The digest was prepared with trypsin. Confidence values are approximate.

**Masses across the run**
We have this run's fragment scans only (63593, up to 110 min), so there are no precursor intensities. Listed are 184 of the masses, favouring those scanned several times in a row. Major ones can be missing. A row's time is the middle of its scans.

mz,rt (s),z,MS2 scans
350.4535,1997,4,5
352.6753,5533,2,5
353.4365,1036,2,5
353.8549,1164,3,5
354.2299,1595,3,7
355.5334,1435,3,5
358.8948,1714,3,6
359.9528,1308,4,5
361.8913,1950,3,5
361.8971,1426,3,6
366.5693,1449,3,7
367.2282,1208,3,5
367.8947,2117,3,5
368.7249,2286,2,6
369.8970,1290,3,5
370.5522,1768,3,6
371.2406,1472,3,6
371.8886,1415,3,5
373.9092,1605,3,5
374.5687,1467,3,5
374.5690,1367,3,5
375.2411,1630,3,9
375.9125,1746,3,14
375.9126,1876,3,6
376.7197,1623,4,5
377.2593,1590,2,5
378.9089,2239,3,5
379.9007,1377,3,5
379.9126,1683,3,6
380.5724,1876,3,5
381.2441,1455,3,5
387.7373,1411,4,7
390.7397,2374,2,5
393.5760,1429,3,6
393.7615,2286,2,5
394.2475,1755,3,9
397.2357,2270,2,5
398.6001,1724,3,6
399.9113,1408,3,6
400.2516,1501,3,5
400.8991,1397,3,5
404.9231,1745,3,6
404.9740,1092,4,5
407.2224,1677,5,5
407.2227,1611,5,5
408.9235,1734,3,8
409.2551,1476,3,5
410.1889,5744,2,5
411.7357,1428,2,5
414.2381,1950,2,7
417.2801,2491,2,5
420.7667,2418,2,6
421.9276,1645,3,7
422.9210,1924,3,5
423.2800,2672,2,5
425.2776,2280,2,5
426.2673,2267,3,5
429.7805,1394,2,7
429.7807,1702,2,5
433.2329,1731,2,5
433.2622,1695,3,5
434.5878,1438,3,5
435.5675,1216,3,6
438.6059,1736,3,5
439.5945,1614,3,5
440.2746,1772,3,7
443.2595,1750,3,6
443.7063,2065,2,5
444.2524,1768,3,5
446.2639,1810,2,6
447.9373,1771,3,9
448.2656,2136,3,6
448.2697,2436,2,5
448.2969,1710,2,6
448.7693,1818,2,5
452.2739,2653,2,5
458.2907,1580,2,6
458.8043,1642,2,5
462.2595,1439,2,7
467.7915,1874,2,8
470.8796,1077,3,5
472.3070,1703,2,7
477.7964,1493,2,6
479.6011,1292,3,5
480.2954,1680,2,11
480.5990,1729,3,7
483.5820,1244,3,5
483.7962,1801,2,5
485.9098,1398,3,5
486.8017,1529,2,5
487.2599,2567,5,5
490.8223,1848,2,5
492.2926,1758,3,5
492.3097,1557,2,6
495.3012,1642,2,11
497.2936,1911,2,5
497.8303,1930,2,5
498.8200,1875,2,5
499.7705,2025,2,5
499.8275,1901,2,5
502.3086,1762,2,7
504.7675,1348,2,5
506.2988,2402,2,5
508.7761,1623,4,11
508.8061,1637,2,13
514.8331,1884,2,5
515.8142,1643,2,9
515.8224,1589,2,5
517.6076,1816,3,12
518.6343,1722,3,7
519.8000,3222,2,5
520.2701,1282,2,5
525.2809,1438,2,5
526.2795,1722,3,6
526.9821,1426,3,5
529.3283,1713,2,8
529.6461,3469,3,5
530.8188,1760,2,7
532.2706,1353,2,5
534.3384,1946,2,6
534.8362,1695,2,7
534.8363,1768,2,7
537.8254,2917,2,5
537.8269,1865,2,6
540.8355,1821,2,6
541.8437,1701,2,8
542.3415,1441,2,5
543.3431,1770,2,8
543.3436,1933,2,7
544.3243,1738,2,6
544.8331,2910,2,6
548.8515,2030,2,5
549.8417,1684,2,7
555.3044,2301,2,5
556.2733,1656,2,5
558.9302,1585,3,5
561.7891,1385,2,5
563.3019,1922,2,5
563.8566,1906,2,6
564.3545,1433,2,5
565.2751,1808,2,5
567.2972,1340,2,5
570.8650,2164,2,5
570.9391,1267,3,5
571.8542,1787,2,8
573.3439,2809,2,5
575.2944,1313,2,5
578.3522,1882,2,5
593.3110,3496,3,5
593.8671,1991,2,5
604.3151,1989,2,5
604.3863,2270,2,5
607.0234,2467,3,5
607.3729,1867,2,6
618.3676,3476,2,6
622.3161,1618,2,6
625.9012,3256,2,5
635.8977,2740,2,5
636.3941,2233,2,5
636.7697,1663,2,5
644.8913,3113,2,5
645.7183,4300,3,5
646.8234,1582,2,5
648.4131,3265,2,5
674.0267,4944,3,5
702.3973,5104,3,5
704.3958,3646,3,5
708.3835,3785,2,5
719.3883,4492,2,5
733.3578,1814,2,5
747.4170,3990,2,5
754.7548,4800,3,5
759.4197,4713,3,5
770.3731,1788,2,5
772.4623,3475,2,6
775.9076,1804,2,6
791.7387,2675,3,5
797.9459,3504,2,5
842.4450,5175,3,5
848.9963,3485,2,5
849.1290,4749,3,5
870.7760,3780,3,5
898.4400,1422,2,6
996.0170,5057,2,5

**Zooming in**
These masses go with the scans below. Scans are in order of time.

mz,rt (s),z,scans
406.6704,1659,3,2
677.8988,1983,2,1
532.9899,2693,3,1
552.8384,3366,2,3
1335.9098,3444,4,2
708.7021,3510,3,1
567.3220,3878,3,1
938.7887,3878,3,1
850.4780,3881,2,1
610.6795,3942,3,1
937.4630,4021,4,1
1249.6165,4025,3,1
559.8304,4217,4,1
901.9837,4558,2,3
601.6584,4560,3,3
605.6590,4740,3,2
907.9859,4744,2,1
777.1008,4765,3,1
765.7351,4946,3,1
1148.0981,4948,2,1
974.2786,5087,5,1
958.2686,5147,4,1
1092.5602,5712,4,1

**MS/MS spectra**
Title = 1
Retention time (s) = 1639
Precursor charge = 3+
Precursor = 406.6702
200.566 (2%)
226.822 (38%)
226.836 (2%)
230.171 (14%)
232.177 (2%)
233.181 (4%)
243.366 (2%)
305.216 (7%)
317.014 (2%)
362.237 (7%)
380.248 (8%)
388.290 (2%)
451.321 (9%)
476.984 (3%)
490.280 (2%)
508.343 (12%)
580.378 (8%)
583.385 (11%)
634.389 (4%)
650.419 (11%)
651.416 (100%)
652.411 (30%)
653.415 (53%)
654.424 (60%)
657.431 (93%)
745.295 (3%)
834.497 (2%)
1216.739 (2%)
Proposed sequence: unknown

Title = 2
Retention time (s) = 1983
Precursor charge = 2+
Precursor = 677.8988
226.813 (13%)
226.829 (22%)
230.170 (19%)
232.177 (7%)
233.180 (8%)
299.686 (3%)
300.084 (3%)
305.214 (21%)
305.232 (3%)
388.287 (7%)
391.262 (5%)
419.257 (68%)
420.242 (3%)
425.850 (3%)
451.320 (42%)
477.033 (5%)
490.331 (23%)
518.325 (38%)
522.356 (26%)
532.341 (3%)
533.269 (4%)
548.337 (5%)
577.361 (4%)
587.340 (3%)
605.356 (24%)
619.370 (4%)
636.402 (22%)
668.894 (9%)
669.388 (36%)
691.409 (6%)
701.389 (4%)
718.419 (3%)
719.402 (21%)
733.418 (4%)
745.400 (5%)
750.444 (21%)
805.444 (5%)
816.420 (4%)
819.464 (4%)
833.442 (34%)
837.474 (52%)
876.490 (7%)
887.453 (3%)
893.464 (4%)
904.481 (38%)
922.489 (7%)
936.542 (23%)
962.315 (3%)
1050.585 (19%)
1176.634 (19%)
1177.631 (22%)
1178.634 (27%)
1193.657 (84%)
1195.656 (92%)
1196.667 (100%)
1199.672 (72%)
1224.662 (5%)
Proposed sequence: (tmtpro)-NVSNNAK(tmtpro)
Probability: 99%
Annotated peaks:
419.257	b(1)
837.474	y(5)
451.320	y(1)
904.481	b(6)
518.325	b(2)
669.388	precursor-NH3(2+)
833.442	b(5)
522.356	y(2)
605.356	b(3)
936.542	y(6)
490.331	a(2)
636.402	y(3)
305.214	intact tag
719.402	b(4)
750.444	y(4)
668.894	precursor-H2O(2+)
876.490	a(6)
691.409	a(4)
391.262	a(1)
805.444	a(5)
816.420	b(5)-NH3
577.361	a(3)
619.370	y(3)-NH3
733.418	y(4)-NH3
819.464	y(5)-H2O
701.389	b(4)-H2O
887.453	b(6)-NH3

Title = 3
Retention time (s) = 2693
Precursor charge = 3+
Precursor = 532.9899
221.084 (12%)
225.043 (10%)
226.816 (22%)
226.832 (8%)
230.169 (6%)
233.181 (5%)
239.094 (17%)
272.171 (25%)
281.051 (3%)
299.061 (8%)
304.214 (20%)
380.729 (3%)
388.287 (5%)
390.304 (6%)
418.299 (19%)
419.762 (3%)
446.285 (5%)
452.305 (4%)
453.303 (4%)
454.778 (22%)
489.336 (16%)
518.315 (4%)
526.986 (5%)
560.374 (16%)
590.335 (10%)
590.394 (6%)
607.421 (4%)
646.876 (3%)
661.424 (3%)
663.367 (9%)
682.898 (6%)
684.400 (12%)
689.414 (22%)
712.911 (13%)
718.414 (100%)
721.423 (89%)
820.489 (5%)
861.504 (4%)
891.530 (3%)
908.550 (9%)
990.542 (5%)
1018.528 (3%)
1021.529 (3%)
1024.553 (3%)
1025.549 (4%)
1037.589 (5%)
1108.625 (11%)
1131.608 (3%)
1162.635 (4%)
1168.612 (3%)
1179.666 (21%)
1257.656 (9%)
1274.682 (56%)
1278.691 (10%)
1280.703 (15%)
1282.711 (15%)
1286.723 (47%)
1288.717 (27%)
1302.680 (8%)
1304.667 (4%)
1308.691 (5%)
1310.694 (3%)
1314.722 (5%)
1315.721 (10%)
Proposed sequence: (tmtpro)-LAAEATEK(tmtpro)R
Probability: 99%
Annotated peaks:
689.414	b(4)
454.778	y(5)(2+)
1179.666	y(8)
304.214	y(2)(2+)
418.299	b(1)
560.374	b(3)
489.336	b(2)
1108.625	y(7)
590.335	y(8)(2+)
908.550	y(5)
390.304	a(1)
590.394	y(2)-NH3
1037.589	y(6)
820.489	y(4)-NH3
990.542	b(7)
526.986	precursor-H2O(3+)
1162.635	y(8)-NH3
607.421	y(2)
861.504	b(6)
891.530	y(5)-NH3
661.424	a(4)

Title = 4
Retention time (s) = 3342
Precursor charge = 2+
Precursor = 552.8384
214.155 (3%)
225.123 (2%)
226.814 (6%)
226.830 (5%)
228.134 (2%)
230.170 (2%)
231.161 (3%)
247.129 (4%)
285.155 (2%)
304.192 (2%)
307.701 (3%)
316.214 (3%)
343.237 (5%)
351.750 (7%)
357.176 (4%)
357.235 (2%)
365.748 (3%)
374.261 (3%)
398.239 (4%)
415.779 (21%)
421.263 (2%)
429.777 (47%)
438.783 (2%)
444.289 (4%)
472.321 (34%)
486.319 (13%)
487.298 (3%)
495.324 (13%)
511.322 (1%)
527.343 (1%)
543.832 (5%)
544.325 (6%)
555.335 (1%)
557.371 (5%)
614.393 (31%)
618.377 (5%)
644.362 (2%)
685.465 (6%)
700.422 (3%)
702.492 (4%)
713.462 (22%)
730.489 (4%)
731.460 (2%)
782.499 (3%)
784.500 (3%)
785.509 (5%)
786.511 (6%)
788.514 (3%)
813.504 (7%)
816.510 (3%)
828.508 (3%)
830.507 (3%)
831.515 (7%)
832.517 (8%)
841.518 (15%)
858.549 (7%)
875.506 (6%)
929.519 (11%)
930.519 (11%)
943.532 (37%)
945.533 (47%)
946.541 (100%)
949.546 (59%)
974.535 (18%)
Proposed sequence: (tmtpro)-RLGVQLD
Probability: 85%
Annotated peaks:
429.777	b(5)(2+)
614.393	b(3)-NH3
713.462	b(4)-NH3
841.518	b(5)-NH3
486.319	b(6)(2+)
858.549	b(5)
544.325	precursor-NH3(2+)
543.832	precursor-H2O(2+)
557.371	b(2)-NH3
247.129	y(2)
357.176	y(3)-H2O
398.239	internal LGVQ
702.492	a(4)
730.489	b(4)
365.748	b(4)(2+)
357.235	b(4)-NH3(2+)
421.263	b(5)-NH3(2+)
644.362	y(6)
285.155	internal GVQ

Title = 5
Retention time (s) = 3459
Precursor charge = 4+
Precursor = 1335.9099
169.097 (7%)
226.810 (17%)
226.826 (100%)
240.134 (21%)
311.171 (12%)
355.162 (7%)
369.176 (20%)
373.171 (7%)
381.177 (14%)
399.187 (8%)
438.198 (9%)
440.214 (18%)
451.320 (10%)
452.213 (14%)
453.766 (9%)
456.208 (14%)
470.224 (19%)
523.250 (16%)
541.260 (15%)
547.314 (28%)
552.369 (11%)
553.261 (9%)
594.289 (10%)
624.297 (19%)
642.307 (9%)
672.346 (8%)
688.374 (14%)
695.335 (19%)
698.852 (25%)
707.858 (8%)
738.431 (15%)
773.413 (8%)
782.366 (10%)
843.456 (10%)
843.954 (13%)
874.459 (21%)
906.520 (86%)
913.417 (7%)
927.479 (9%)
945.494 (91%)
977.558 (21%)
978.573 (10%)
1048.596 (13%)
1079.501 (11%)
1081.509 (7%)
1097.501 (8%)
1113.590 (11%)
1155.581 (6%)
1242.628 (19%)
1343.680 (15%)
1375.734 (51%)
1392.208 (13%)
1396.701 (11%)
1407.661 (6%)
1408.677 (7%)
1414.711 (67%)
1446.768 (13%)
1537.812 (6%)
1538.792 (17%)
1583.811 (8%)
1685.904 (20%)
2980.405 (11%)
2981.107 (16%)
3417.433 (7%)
Proposed sequence: unassigned

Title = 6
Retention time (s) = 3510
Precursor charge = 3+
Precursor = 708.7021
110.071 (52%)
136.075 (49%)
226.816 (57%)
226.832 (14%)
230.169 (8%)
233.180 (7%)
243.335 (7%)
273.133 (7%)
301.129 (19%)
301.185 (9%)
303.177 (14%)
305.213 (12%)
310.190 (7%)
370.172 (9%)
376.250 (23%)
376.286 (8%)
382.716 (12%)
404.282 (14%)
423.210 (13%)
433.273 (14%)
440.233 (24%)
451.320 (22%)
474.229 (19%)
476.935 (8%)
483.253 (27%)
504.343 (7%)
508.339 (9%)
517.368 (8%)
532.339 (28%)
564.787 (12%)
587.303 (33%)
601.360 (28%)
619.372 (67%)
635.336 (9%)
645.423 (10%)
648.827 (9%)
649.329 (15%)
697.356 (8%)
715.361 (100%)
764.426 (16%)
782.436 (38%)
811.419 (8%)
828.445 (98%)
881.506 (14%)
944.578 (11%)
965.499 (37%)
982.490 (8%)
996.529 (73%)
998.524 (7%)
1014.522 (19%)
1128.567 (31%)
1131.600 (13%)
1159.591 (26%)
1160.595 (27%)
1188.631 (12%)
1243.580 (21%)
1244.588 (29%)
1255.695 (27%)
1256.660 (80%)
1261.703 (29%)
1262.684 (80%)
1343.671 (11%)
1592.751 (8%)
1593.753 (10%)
Proposed sequence: (tmtpro)-AGVSYVDYHIQFHQR
Probability: 99%
Annotated peaks:
715.361	y(5)
828.445	y(6)
996.529	b(7)
619.372	b(4)
110.071	imm H
136.075	imm Y
782.436	b(5)
965.499	y(7)
587.303	y(4)
1128.567	y(8)
1244.588	y(9) 13C
532.339	b(3)
601.360	b(4)-H2O
1160.595	b(8) 13C
483.253	y(7)(2+)
1159.591	b(8)
440.233	y(3)
376.250	b(1)
1243.580	y(9)
301.129	internal YH
764.426	b(5)-H2O
303.177	y(2)
433.273	b(2)
881.506	b(6)
1131.600	a(8)
423.210	y(3)-NH3
564.787	y(8)(2+)
305.213	intact tag
1593.753	y(12) 13C
648.827	b(9)(2+)
1592.751	y(12)
811.419	y(6)-NH3
504.343	a(3)
273.133	internal YH-CO

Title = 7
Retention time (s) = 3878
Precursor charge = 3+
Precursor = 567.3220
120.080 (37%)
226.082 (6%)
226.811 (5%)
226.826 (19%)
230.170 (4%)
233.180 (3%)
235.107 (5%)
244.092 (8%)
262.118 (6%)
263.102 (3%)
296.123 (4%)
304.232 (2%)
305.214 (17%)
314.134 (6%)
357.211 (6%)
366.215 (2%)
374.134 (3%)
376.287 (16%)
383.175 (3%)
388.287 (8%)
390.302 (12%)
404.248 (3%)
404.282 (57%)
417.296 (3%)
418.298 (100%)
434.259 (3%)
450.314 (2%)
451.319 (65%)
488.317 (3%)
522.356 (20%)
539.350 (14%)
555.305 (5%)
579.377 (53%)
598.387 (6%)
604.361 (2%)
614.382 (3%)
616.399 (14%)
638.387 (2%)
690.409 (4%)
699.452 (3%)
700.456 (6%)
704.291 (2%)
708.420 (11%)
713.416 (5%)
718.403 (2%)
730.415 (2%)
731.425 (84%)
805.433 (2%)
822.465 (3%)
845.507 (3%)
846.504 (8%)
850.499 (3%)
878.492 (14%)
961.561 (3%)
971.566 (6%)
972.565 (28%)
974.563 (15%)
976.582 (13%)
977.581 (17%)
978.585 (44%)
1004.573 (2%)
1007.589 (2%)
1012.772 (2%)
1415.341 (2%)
Proposed sequence: (tmtpro)-LPTDFNEGAK(tmtpro)
Probability: 99%
Annotated peaks:
418.298	b(1)
731.425	b(4)
451.319	y(1)
579.377	y(3)
120.080	imm F
522.356	y(2)
305.214	intact tag
878.492	b(5)
616.399	b(3)
390.302	a(1)
708.420	y(4)
244.092	internal NE
598.387	b(3)-H2O
314.134	internal PTD
226.082	internal NE-H2O
262.118	internal FN
235.107	internal DF-CO
713.416	b(4)-H2O
690.409	y(4)-H2O
296.123	internal PTD-H2O
822.465	y(5)
850.499	a(5)
263.102	internal DF
805.433	y(5)-NH3
704.291	internal PTDFNE

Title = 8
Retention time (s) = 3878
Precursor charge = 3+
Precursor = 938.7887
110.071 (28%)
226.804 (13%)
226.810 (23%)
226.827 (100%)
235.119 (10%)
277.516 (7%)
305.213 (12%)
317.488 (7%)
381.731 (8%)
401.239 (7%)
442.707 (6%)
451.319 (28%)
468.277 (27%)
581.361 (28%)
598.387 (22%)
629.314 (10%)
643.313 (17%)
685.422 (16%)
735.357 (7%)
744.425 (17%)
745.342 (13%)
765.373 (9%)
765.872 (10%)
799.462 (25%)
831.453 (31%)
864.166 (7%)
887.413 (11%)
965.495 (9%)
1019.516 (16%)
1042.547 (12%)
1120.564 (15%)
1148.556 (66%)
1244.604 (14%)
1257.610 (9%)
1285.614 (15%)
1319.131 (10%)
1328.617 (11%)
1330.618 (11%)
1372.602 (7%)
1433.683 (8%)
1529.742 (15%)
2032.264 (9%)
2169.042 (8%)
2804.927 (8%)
Proposed sequence: (tmtpro)-YLYSMGEHPSTSDQDNSFK(tmtpro)
Probability: 99%
Annotated peaks:
1148.556	b(7)
831.453	b(4)
451.319	y(1)
581.361	b(2)
110.071	imm H
468.277	b(1)
799.462	y(4)
598.387	y(2)
744.425	b(3)
643.313	b(8)(2+)
685.422	y(3)
1019.516	b(6)
1529.742	y(11)
1285.614	b(8)
1120.564	a(7)
1244.604	y(8)
745.342	y(17)(3+)
305.213	intact tag
1042.547	y(6)
1328.617	y(9)-NH3
235.119	internal HP
765.872	y(11)(2+) 13C
765.373	y(11)(2+)
735.357	b(10)(2+)

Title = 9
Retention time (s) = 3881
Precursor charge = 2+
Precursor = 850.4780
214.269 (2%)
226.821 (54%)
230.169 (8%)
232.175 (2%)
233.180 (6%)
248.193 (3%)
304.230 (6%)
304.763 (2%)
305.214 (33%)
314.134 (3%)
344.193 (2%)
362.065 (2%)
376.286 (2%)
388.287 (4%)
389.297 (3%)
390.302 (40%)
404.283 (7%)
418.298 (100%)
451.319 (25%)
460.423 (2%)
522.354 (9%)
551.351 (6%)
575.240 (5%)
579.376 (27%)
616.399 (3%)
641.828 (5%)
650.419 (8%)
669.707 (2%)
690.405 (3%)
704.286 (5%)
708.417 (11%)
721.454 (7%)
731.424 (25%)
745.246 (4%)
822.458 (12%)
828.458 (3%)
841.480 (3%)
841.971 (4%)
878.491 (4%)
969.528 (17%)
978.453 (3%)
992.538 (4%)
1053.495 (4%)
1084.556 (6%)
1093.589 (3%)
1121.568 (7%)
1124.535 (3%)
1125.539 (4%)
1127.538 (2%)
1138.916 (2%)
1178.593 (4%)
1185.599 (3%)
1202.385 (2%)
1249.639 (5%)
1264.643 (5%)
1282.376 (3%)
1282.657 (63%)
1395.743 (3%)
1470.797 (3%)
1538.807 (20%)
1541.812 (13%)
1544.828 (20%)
The same neutral mass as scan 7, at another charge and at about the same time. Recurring here: scan 7's b(3), b(4), b(5), y(1), y(2), y(3), y(4) and y(5).
Proposed sequence: (tmtpro)-LPTDFNEGAK(tmtpro)
Probability: 99%
Annotated peaks:
418.298	b(1)
1282.657	y(9)
390.302	a(1)
305.214	intact tag
579.376	y(3)
731.424	b(4)
451.319	y(1)
969.528	y(6)
822.458	y(5)
708.417	y(4)
522.354	y(2)
1121.568	b(7)
1084.556	y(7)
1264.643	y(9)-H2O
704.286	internal PTDFNE
575.240	internal PTDFN
1249.639	b(9)
641.828	y(9)(2+)
992.538	b(6)
1178.593	b(8)
841.971	precursor-NH3(2+)
878.491	b(5)
314.134	internal PTD
841.480	precursor-H2O(2+)
1185.599	y(8)
616.399	b(3)
690.405	y(4)-H2O

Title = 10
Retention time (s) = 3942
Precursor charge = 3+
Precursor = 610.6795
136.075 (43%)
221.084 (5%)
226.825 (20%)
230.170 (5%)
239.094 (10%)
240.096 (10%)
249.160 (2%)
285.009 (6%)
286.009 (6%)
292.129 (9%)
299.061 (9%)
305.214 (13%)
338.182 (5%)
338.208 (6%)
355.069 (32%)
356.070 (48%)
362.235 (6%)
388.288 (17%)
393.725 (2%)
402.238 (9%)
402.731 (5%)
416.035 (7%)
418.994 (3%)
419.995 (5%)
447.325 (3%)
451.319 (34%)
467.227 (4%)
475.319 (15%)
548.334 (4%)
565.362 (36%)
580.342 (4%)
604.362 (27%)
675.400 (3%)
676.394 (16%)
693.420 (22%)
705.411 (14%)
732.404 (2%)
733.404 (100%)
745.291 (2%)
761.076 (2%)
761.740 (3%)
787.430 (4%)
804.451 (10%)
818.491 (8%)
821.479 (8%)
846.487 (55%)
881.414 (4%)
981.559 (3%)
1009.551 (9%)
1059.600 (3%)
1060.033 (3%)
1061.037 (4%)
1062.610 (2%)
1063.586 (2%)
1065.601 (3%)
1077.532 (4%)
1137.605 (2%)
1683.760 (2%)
Proposed sequence: (tmtpro)-GLEELYQQNK(tmtpro)
Probability: 99%
Annotated peaks:
733.404	b(4)
846.487	b(5)
136.075	imm Y
565.362	y(2)
451.319	y(1)
604.362	b(3)
693.420	y(3)
676.394	y(3)-NH3
475.319	b(2)
705.411	a(4)
305.214	intact tag
804.451	y(4)-NH3
292.129	internal YQ
1009.551	b(6)
818.491	a(5)
821.479	y(4)
362.235	b(1)
402.731	y(4)-NH3(2+)
548.334	y(2)-NH3
981.559	a(6)
447.325	a(2)
1137.605	b(7)

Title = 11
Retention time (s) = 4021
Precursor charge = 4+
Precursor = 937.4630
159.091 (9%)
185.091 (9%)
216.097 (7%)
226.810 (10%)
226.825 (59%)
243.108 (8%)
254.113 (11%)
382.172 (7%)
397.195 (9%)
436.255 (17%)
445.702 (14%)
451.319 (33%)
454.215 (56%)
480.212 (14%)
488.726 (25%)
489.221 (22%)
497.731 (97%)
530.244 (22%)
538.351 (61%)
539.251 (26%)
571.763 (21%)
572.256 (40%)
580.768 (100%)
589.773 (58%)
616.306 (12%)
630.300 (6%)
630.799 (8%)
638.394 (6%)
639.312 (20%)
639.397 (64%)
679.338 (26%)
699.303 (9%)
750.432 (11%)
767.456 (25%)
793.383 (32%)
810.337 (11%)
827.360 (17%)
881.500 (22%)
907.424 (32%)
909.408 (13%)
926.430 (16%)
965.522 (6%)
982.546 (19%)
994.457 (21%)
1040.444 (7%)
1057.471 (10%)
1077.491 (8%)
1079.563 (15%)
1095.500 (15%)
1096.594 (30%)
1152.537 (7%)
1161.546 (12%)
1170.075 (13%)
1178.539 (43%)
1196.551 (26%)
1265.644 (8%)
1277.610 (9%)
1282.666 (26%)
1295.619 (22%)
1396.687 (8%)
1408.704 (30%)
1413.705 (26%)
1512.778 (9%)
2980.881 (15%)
Proposed sequence: (tmtpro)-MNENNSTTVLPSSQNANQVMWNTNQTSK(tmtpro)
Probability: 99%
Annotated peaks:
639.397	y(3)
538.351	y(2)
1178.539	b(8)-H2O
451.319	y(1)
793.383	b(4)
907.424	b(5)
1096.594	y(7)
1408.704	b(10)
1282.666	y(8)
1196.551	b(8)
679.338	b(3)
1413.705	y(9)
767.456	y(4)
1295.619	b(9)
881.500	y(5)
994.457	b(6)
982.546	y(6)
436.255	b(1)
1079.563	y(7)-NH3
1095.500	b(7)
1170.075	y(18)(2+)
1161.546	y(18)-NH3(2+)
750.432	y(4)-NH3
185.091	internal PS
1512.778	y(10)
159.091	imm W
1277.610	b(9)-H2O
1077.491	b(7)-H2O
243.108	internal QN
1396.687	y(9)-NH3
1265.644	y(8)-NH3
216.097	internal SQ
965.522	y(6)-NH3

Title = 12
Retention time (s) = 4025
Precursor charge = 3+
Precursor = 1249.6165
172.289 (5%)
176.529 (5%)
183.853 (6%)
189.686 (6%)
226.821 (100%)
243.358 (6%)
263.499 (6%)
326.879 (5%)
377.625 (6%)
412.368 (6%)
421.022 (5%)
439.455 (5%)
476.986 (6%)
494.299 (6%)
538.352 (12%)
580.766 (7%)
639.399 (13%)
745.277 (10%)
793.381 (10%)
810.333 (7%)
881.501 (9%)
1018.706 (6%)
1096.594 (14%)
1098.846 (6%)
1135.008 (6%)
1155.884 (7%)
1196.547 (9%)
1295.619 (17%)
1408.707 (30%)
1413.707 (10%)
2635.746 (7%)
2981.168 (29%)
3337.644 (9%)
Same neutral mass as scan 11, at another charge and at about the same time. The peaks in common include that scan's b(8), b(9), b(10), y(2), y(3), y(5), y(7) and y(9).
Proposed sequence: (tmtpro)-MNENNSTTVLPSSQNANQVMWNTNQTSK(tmtpro)
Probability: 90%
Annotated peaks:
1408.707	b(10)
1295.619	b(9)
1096.594	y(7)
639.399	y(3)
538.352	y(2)
1413.707	y(9)
793.381	b(4)
1196.547	b(8)
881.501	y(5)

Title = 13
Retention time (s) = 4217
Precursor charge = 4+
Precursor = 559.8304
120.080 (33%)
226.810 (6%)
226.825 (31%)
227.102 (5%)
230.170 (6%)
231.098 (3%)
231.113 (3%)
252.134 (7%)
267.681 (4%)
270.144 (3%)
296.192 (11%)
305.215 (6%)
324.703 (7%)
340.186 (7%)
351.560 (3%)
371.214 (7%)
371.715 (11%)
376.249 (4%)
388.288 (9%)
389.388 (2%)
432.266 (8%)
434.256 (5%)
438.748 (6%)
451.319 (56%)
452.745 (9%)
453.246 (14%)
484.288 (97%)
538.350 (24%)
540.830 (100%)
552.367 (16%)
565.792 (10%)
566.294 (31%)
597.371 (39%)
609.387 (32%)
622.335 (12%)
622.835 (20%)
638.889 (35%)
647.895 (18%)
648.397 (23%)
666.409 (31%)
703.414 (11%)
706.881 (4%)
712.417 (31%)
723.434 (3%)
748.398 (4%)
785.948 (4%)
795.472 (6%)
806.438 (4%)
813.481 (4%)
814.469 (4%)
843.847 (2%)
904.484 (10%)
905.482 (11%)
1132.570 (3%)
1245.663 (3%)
Proposed sequence: (tmtpro)-DK(tmtpro)DIITEFGGTK(tmtpro)
Probability: 99%
Annotated peaks:
540.830	b(4)(2+)
484.288	b(3)(2+)
451.319	y(1)
597.371	b(5)(2+)
638.889	b(6)-H2O(2+)
120.080	imm F
609.387	y(3)
712.417	b(7)(2+)
666.409	y(4)
648.397	y(4)-H2O
647.895	b(6)(2+)
552.367	y(2)
296.192	y(3)-H2O(2+)
703.414	b(7)-H2O(2+)
324.703	y(4)-H2O(2+)
305.215	intact tag
795.472	y(5)-H2O
814.469	b(9)(2+)
813.481	y(5)
785.948	b(8)(2+)
267.681	y(2)-H2O(2+)
231.098	internal TE

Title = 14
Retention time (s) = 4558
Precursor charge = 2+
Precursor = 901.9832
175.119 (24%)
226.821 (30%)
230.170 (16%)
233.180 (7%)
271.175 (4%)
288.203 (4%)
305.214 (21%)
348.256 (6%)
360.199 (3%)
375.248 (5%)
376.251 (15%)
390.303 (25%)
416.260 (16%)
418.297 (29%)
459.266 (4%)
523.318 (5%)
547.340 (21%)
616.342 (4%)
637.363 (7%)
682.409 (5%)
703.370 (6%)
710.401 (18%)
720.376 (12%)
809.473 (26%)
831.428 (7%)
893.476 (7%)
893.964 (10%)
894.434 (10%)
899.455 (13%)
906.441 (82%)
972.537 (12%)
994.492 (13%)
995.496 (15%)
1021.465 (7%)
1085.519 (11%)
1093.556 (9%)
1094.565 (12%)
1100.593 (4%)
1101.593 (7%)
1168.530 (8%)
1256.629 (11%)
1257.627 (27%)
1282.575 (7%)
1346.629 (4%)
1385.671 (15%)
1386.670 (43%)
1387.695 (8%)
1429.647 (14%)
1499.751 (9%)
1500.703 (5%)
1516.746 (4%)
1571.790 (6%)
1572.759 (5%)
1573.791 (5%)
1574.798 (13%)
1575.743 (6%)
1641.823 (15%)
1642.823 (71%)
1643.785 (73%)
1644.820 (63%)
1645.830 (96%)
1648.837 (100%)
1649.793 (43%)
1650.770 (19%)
Proposed sequence: (tmtpro)-IEYVYQSAEQLR
Probability: 99%
Annotated peaks:
418.297	b(1)
809.473	b(4)
390.303	a(1)
175.119	y(1)
305.214	intact tag
547.340	b(2)
710.401	b(3)
416.260	y(3)
995.496	y(8) 13C
1385.671	y(11)
994.492	y(8)
972.537	b(5)
1094.565	y(9) 13C
1256.629	y(10)
1093.556	y(9)
1387.695	b(9)
831.428	y(7)
893.476	precursor-NH3(2+)
703.370	y(6)
682.409	a(3)
271.175	y(2)-NH3
1100.593	b(6)
616.342	y(5)
288.203	y(2)
Apparently also in the isolation window: (tmtpro)-AFNFDGEFNVANR/2 at m/z 902.95, with y(3) 360.199, y(4) 459.266, b(2) 523.318, b(3) 637.363, y(6) 720.376, b(5) 899.455, y(8) 906.441, y(9) 1021.465, b(7) 1085.519, y(10) 1168.530, y(11) 1282.575, b(9) 1346.629, y(12) 1429.647

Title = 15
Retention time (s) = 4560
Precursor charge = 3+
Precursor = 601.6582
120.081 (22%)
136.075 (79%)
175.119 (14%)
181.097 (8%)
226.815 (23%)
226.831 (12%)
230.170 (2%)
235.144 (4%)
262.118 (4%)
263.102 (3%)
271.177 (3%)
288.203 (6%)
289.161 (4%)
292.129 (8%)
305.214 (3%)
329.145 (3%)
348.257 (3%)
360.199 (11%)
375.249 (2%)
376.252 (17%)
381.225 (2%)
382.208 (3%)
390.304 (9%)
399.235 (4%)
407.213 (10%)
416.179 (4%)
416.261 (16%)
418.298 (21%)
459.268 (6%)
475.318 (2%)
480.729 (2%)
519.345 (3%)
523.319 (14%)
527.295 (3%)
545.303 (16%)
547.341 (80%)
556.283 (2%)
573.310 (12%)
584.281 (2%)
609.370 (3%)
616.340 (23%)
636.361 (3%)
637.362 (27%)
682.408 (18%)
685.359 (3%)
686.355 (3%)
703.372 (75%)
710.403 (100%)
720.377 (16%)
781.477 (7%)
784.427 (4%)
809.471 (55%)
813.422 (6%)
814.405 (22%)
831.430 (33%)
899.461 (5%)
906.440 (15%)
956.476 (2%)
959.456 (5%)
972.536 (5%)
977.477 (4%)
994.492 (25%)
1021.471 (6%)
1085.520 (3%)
The same neutral mass as scan 14, at another charge and at about the same time. Shared peaks include that scan's b(5), y(1), y(2), y(3), y(5), y(6), y(7) and y(8).
Proposed sequence: (tmtpro)-IEYVYQSAEQLR
Probability: 99%
Annotated peaks:
710.403	b(3)
547.341	b(2)
136.075	imm Y
703.372	y(6)
809.471	b(4)
831.430	y(7)
994.492	y(8)
616.340	y(5)
814.405	y(7)-NH3
418.298	b(1)
682.408	a(3)
545.303	y(4)
416.261	y(3)
175.119	y(1)
407.213	y(7)-H2O(2+)
390.304	a(1)
292.129	internal YQ
781.477	a(4)
813.422	y(7)-H2O
288.203	y(2)
972.536	b(5)
399.235	y(3)-NH3
416.179	internal QSAE
519.345	a(2)
305.214	intact tag
271.177	y(2)-NH3
329.145	internal AEQ
527.295	y(4)-H2O
685.359	y(6)-H2O
Apparently also in the isolation window: (tmtpro)-AFNFDGEFNVANR/3 at m/z 602.30, with y(2) 289.161, y(3) 360.199, y(4) 459.268, b(2) 523.319, y(5) 573.310, b(3) 637.362, y(6) 720.377, b(4) 784.427, b(5) 899.461, y(8) 906.440, b(6) 956.476, y(9) 1021.471, b(7) 1085.520

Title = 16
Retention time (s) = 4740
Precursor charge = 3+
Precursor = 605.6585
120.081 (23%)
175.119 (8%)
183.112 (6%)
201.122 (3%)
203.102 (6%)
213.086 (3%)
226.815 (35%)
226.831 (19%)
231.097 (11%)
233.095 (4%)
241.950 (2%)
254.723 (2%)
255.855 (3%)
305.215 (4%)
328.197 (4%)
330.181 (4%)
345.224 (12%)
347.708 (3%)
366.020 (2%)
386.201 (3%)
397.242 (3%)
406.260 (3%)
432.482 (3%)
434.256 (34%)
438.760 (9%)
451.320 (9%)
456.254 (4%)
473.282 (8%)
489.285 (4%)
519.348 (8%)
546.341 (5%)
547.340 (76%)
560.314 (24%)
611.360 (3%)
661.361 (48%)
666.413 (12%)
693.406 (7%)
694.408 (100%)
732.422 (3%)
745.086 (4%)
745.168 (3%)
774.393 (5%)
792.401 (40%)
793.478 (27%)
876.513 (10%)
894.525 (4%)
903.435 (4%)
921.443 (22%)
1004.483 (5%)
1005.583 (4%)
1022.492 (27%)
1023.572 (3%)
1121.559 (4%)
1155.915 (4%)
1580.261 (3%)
Proposed sequence: (tmtpro)-EIFVTEMTSQGLR
Probability: 99%
Annotated peaks:
694.408	b(3)
547.340	b(2)
661.361	y(6)
792.401	y(7)
434.256	b(1)
1022.492	y(9)
793.478	b(4)
560.314	y(5)
120.081	imm F
921.443	y(8)
345.224	y(3)
666.413	a(3)
231.097	internal TE
876.513	b(5)-H2O
175.119	y(1)
519.348	a(2)
473.282	y(4)
183.112	internal VT-H2O
203.102	internal TE-CO
1004.483	y(9)-H2O
774.393	y(7)-H2O
894.525	b(5)
328.197	y(3)-NH3
456.254	y(4)-NH3
233.095	internal MT
305.215	intact tag
903.435	y(8)-H2O
1121.559	y(10)
386.201	internal SQGL
406.260	a(1)
201.122	internal VT
213.086	internal TE-H2O
1023.572	b(6)

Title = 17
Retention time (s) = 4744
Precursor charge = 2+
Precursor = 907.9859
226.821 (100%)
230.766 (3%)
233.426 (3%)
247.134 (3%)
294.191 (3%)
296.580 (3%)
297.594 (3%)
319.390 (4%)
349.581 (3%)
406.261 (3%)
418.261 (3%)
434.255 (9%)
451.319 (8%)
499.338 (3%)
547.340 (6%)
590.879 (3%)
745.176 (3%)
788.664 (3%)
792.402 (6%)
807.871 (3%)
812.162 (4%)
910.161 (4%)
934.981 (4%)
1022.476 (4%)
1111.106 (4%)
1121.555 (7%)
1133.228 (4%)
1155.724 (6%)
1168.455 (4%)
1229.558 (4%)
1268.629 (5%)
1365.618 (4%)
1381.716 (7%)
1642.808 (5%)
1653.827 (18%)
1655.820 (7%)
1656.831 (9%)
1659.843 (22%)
Same neutral mass as scan 16, at another charge and at about the same time. Recurring here: scan 16's b(1), b(2), y(7) and y(10).
Proposed sequence: (tmtpro)-EIFVTEMTSQGLR
Probability: 90%
Annotated peaks:
434.255	b(1)
1381.716	y(12)
1121.555	y(10)
547.340	b(2)
792.402	y(7)
1268.629	y(11)
406.261	a(1)

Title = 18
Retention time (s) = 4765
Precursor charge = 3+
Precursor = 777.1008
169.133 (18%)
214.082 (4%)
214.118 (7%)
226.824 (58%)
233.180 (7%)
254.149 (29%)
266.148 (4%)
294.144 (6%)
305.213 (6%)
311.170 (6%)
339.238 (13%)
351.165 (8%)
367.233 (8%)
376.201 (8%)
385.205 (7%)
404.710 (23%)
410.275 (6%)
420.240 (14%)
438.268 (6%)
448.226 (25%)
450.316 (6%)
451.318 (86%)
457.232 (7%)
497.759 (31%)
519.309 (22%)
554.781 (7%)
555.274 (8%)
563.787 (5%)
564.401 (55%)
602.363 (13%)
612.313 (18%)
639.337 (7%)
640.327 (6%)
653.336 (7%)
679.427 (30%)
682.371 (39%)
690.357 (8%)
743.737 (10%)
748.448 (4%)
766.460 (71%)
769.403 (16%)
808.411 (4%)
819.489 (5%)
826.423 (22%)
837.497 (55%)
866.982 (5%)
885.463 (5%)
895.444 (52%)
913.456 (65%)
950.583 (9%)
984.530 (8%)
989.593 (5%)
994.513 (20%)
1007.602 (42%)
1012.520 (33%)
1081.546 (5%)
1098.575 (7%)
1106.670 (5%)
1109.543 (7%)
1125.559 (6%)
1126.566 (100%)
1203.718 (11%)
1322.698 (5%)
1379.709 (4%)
Proposed sequence: (tmtpro)-DVYSGSVNPVGLASDIK(tmtpro)
Probability: 99%
Annotated peaks:
1126.566	b(8)
451.318	y(1)
766.460	y(4)
913.456	b(6)
837.497	y(5)
564.401	y(2)
895.444	b(6)-H2O
1007.602	y(7)
682.371	b(3)
1012.520	b(7)
679.427	y(3)
254.149	internal PVG
519.309	b(2)
826.423	b(5)
994.513	b(7)-H2O
769.403	b(4)
420.240	b(1)
602.363	y(9)(2+)
1203.718	y(9)
950.583	y(6)
984.530	a(7)
367.233	internal PVGL
1098.575	a(8)
1109.543	b(8)-NH3
214.118	internal VN
305.213	intact tag
311.170	internal VNP
438.268	internal PVGLA
819.489	y(5)-H2O
885.463	a(6)
1106.670	y(8)
1322.698	b(10)
989.593	y(7)-H2O
748.448	y(4)-H2O
808.411	b(5)-H2O
1379.709	b(11)

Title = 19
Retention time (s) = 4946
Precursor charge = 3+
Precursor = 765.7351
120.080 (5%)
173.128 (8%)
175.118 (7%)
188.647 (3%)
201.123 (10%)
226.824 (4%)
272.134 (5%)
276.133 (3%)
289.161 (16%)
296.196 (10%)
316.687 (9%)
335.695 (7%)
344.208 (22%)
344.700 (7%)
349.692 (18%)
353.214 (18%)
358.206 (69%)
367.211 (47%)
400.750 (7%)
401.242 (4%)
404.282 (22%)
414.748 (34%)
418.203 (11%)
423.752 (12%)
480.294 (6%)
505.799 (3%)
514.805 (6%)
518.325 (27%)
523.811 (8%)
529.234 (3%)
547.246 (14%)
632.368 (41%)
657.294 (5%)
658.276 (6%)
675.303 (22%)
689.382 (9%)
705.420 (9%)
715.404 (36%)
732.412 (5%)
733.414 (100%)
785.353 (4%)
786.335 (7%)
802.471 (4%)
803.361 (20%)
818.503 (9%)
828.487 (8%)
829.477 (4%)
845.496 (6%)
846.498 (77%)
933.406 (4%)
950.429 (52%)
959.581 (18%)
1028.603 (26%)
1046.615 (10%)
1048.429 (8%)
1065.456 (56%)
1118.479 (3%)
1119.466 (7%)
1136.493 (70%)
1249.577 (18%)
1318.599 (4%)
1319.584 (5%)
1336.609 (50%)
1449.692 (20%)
Proposed sequence: (tmtpro)-VNNTLISLADFQQEENR
Probability: 99%
Annotated peaks:
733.414	b(4)
846.498	b(5)
1136.493	y(9)
1065.456	y(8)
950.429	y(7)
1336.609	y(11)
632.368	b(3)
715.404	b(4)-H2O
518.325	b(2)
1028.603	b(7)-H2O
404.282	b(1)
675.303	y(5)
803.361	y(6)
1449.692	y(12)
1249.577	y(10)
959.581	b(6)
289.161	y(2)
547.246	y(4)
418.203	y(3)
201.123	internal IS
1046.615	b(7)
818.503	a(5)
705.420	a(4)
828.487	b(5)-H2O
173.128	internal IS-CO
1048.429	y(8)-NH3
786.335	y(6)-NH3
1119.466	y(9)-NH3
175.118	y(1)
658.276	y(5)-NH3
120.080	imm F
1319.584	y(11)-NH3
272.134	y(2)-NH3
657.294	y(5)-H2O
1318.599	y(11)-H2O
933.406	y(7)-NH3
785.353	y(6)-H2O
829.477	b(5)-NH3
1118.479	y(9)-H2O
276.133	internal FQ
529.234	y(4)-H2O

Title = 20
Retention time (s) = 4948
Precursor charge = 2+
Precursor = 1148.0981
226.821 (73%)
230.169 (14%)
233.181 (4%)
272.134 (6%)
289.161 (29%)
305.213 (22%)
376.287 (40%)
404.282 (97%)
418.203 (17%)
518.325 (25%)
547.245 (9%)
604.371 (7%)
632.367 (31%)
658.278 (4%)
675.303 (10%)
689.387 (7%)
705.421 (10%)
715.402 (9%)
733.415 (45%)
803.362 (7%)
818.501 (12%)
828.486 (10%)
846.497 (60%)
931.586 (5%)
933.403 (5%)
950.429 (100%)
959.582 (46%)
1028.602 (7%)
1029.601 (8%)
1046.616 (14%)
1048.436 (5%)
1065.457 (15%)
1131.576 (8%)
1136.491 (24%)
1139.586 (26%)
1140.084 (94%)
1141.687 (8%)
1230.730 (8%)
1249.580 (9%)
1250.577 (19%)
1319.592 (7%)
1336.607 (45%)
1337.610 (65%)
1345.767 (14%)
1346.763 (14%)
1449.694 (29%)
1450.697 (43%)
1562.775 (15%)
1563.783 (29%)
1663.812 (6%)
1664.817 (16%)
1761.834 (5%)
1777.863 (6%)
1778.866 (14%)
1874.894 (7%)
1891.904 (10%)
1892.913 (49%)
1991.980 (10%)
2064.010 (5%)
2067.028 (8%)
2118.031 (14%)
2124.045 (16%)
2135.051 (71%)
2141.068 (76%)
The same neutral mass as scan 19, in a different charge state and at about the same time. Recurring here: scan 19's y(5), y(6), y(7), y(8), y(9), y(10), y(11) and y(12).
Proposed sequence: (tmtpro)-VNNTLISLADFQQEENR
Probability: 99%
Annotated peaks:
950.429	y(7)
404.282	b(1)
1337.610	y(11) 13C
846.497	b(5)
959.582	b(6)
1336.607	y(11)
733.415	b(4)
1450.697	y(12) 13C
376.287	a(1)
632.367	b(3)
1449.694	y(12)
289.161	y(2)
1139.586	precursor-NH3(2+)
518.325	b(2)
1136.491	y(9)
305.213	intact tag
418.203	y(3)
1065.457	y(8)
1562.775	y(13)
1046.616	b(7)
1346.763	b(10) 13C
1345.767	b(10)
818.501	a(5)
1891.904	y(16)
705.421	a(4)
675.303	y(5)
828.486	b(5)-H2O
547.245	y(4)
1249.580	y(10)
715.402	b(4)-H2O
1230.730	b(9)
1141.687	b(8)-H2O
1029.601	b(7)-H2O 13C
604.371	a(3)
1874.894	y(16)-NH3
1319.592	y(11)-NH3
1028.602	b(7)-H2O
803.362	y(6)
272.134	y(2)-NH3
1663.812	y(14)
1777.863	y(15)
1048.436	y(8)-NH3
933.403	y(7)-NH3
931.586	a(6)
658.278	y(5)-NH3

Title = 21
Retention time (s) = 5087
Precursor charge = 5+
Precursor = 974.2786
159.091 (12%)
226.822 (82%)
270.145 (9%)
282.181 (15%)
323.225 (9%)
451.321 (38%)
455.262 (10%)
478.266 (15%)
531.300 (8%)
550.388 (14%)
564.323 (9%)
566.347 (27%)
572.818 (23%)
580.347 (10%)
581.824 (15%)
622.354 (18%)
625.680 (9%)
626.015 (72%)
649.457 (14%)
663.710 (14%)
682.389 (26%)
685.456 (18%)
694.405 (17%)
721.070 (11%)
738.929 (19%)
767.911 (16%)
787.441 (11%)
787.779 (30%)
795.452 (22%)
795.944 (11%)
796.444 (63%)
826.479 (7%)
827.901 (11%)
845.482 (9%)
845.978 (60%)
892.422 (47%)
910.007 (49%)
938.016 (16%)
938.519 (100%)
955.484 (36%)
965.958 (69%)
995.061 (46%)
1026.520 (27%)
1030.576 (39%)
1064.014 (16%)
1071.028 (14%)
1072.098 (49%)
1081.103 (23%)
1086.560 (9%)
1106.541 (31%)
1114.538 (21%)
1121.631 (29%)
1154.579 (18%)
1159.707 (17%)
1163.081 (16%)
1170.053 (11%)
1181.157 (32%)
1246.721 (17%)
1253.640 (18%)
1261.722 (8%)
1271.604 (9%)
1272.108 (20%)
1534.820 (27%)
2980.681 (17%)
Proposed sequence: unidentified

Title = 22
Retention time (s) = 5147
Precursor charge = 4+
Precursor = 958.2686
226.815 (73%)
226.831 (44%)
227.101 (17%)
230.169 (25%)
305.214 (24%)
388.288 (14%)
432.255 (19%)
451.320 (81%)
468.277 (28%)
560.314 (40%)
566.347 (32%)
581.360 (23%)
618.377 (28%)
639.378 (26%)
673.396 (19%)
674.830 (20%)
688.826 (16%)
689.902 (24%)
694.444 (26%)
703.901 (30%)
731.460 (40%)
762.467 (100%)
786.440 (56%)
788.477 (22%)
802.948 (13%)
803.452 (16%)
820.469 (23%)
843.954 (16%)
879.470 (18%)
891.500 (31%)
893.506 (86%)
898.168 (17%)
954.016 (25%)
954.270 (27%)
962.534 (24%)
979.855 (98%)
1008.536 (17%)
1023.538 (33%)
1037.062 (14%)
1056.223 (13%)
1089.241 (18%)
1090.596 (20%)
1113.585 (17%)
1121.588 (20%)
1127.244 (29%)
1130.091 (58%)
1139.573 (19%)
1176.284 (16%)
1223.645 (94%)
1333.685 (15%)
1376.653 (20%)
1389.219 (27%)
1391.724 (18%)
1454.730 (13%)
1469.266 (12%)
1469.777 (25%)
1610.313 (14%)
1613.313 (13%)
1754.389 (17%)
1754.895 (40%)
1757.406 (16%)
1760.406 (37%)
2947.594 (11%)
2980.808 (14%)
Proposed sequence: (tmtpro)-YLIQELGREPTPEEIADK(tmtpro)MDMPVDK(tmtpro)
Probability: 99%
Annotated peaks:
762.467	y(4)
979.855	b(20)(3+)
893.506	y(5)
451.320	y(1)
1130.091	b(17)(2+)
786.440	y(8)(2+)
1023.538	b(21)(3+)
566.347	y(2)
703.901	b(9)(2+)
1127.244	b(24)(3+)
468.277	b(1)
954.270	precursor-NH3(4+) 13C
639.378	b(8)(2+)
694.444	b(3)
954.016	precursor-NH3(4+)
1469.777	b(20)(2+) 13C
305.214	intact tag
581.360	b(2)
1121.588	y(24)(3+)
1139.573	y(7)
879.470	y(10)(2+)
1113.585	y(14)(2+)
227.101	internal EP
1008.536	y(6)
803.452	b(11)(2+) 13C
843.954	y(9)(2+)
1037.062	b(15)(2+)
802.948	b(11)(2+)
1469.266	b(20)(2+)

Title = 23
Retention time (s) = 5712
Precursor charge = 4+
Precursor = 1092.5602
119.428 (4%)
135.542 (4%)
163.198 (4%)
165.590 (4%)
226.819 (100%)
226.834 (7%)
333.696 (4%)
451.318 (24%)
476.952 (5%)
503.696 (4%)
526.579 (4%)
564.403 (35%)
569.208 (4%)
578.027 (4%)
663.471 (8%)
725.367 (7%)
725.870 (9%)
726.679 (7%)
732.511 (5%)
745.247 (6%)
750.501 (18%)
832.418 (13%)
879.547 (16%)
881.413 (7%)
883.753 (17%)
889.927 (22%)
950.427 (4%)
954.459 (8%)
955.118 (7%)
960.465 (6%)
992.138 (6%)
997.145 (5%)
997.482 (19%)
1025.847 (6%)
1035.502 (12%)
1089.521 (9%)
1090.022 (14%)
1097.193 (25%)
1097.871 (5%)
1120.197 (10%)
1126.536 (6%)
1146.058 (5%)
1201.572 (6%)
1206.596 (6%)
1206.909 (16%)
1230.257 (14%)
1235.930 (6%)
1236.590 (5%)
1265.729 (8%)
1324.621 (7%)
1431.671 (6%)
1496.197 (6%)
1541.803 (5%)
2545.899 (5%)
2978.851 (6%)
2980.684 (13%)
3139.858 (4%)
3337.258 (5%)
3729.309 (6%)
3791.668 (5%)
Proposed sequence: (tmtpro)-MFNRPNRNDVDDGVQDIQNDVNQLADSLESVLK(tmtpro)
Probability: 90%
Annotated peaks:
564.403	y(2)
451.318	y(1)
889.927	b(12)(2+)
750.501	y(4)
879.547	y(5)
1090.022	b(16)(2+) 13C
832.418	b(11)(2+)
1089.521	b(16)(2+)
725.870	b(9)(2+) 13C
954.459	b(22)(3+)
1265.729	y(9)
663.471	y(3)
726.679	b(16)(3+)
881.413	b(12)-NH3(2+)
1324.621	b(20)(2+)
725.367	b(9)(2+)
1201.572	b(18)-NH3(2+)
1206.596	b(29)(3+)
1146.058	b(17)(2+)
997.145	b(23)(3+)

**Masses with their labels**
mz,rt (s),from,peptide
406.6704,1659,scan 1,unassigned
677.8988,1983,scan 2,(tmtpro)-NVSNNAK(tmtpro)
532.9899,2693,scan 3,(tmtpro)-LAAEATEK(tmtpro)R
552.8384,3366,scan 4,(tmtpro)-RLGVQLD
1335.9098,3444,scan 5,unassigned
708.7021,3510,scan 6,(tmtpro)-AGVSYVDYHIQFHQR
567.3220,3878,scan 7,(tmtpro)-LPTDFNEGAK(tmtpro)
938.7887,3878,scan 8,(tmtpro)-YLYSMGEHPSTSDQDNSFK(tmtpro)
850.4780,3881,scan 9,(tmtpro)-LPTDFNEGAK(tmtpro)
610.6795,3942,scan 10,(tmtpro)-GLEELYQQNK(tmtpro)
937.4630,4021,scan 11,(tmtpro)-MNENNSTTVLPSSQNANQVMWNTNQTSK(tmtpro)
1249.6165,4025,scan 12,(tmtpro)-MNENNSTTVLPSSQNANQVMWNTNQTSK(tmtpro)
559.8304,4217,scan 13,(tmtpro)-DK(tmtpro)DIITEFGGTK(tmtpro)
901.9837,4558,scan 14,(tmtpro)-IEYVYQSAEQLR
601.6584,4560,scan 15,(tmtpro)-IEYVYQSAEQLR
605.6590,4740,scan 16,(tmtpro)-EIFVTEMTSQGLR
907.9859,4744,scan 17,(tmtpro)-EIFVTEMTSQGLR
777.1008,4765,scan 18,(tmtpro)-DVYSGSVNPVGLASDIK(tmtpro)
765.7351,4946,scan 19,(tmtpro)-VNNTLISLADFQQEENR
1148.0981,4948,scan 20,(tmtpro)-VNNTLISLADFQQEENR
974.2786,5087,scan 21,unassigned
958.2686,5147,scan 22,(tmtpro)-YLIQELGREPTPEEIADK(tmtpro)MDMPVDK(tmtpro)
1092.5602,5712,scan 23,(tmtpro)-MFNRPNRNDVDDGVQDIQNDVNQLADSLESVLK(tmtpro)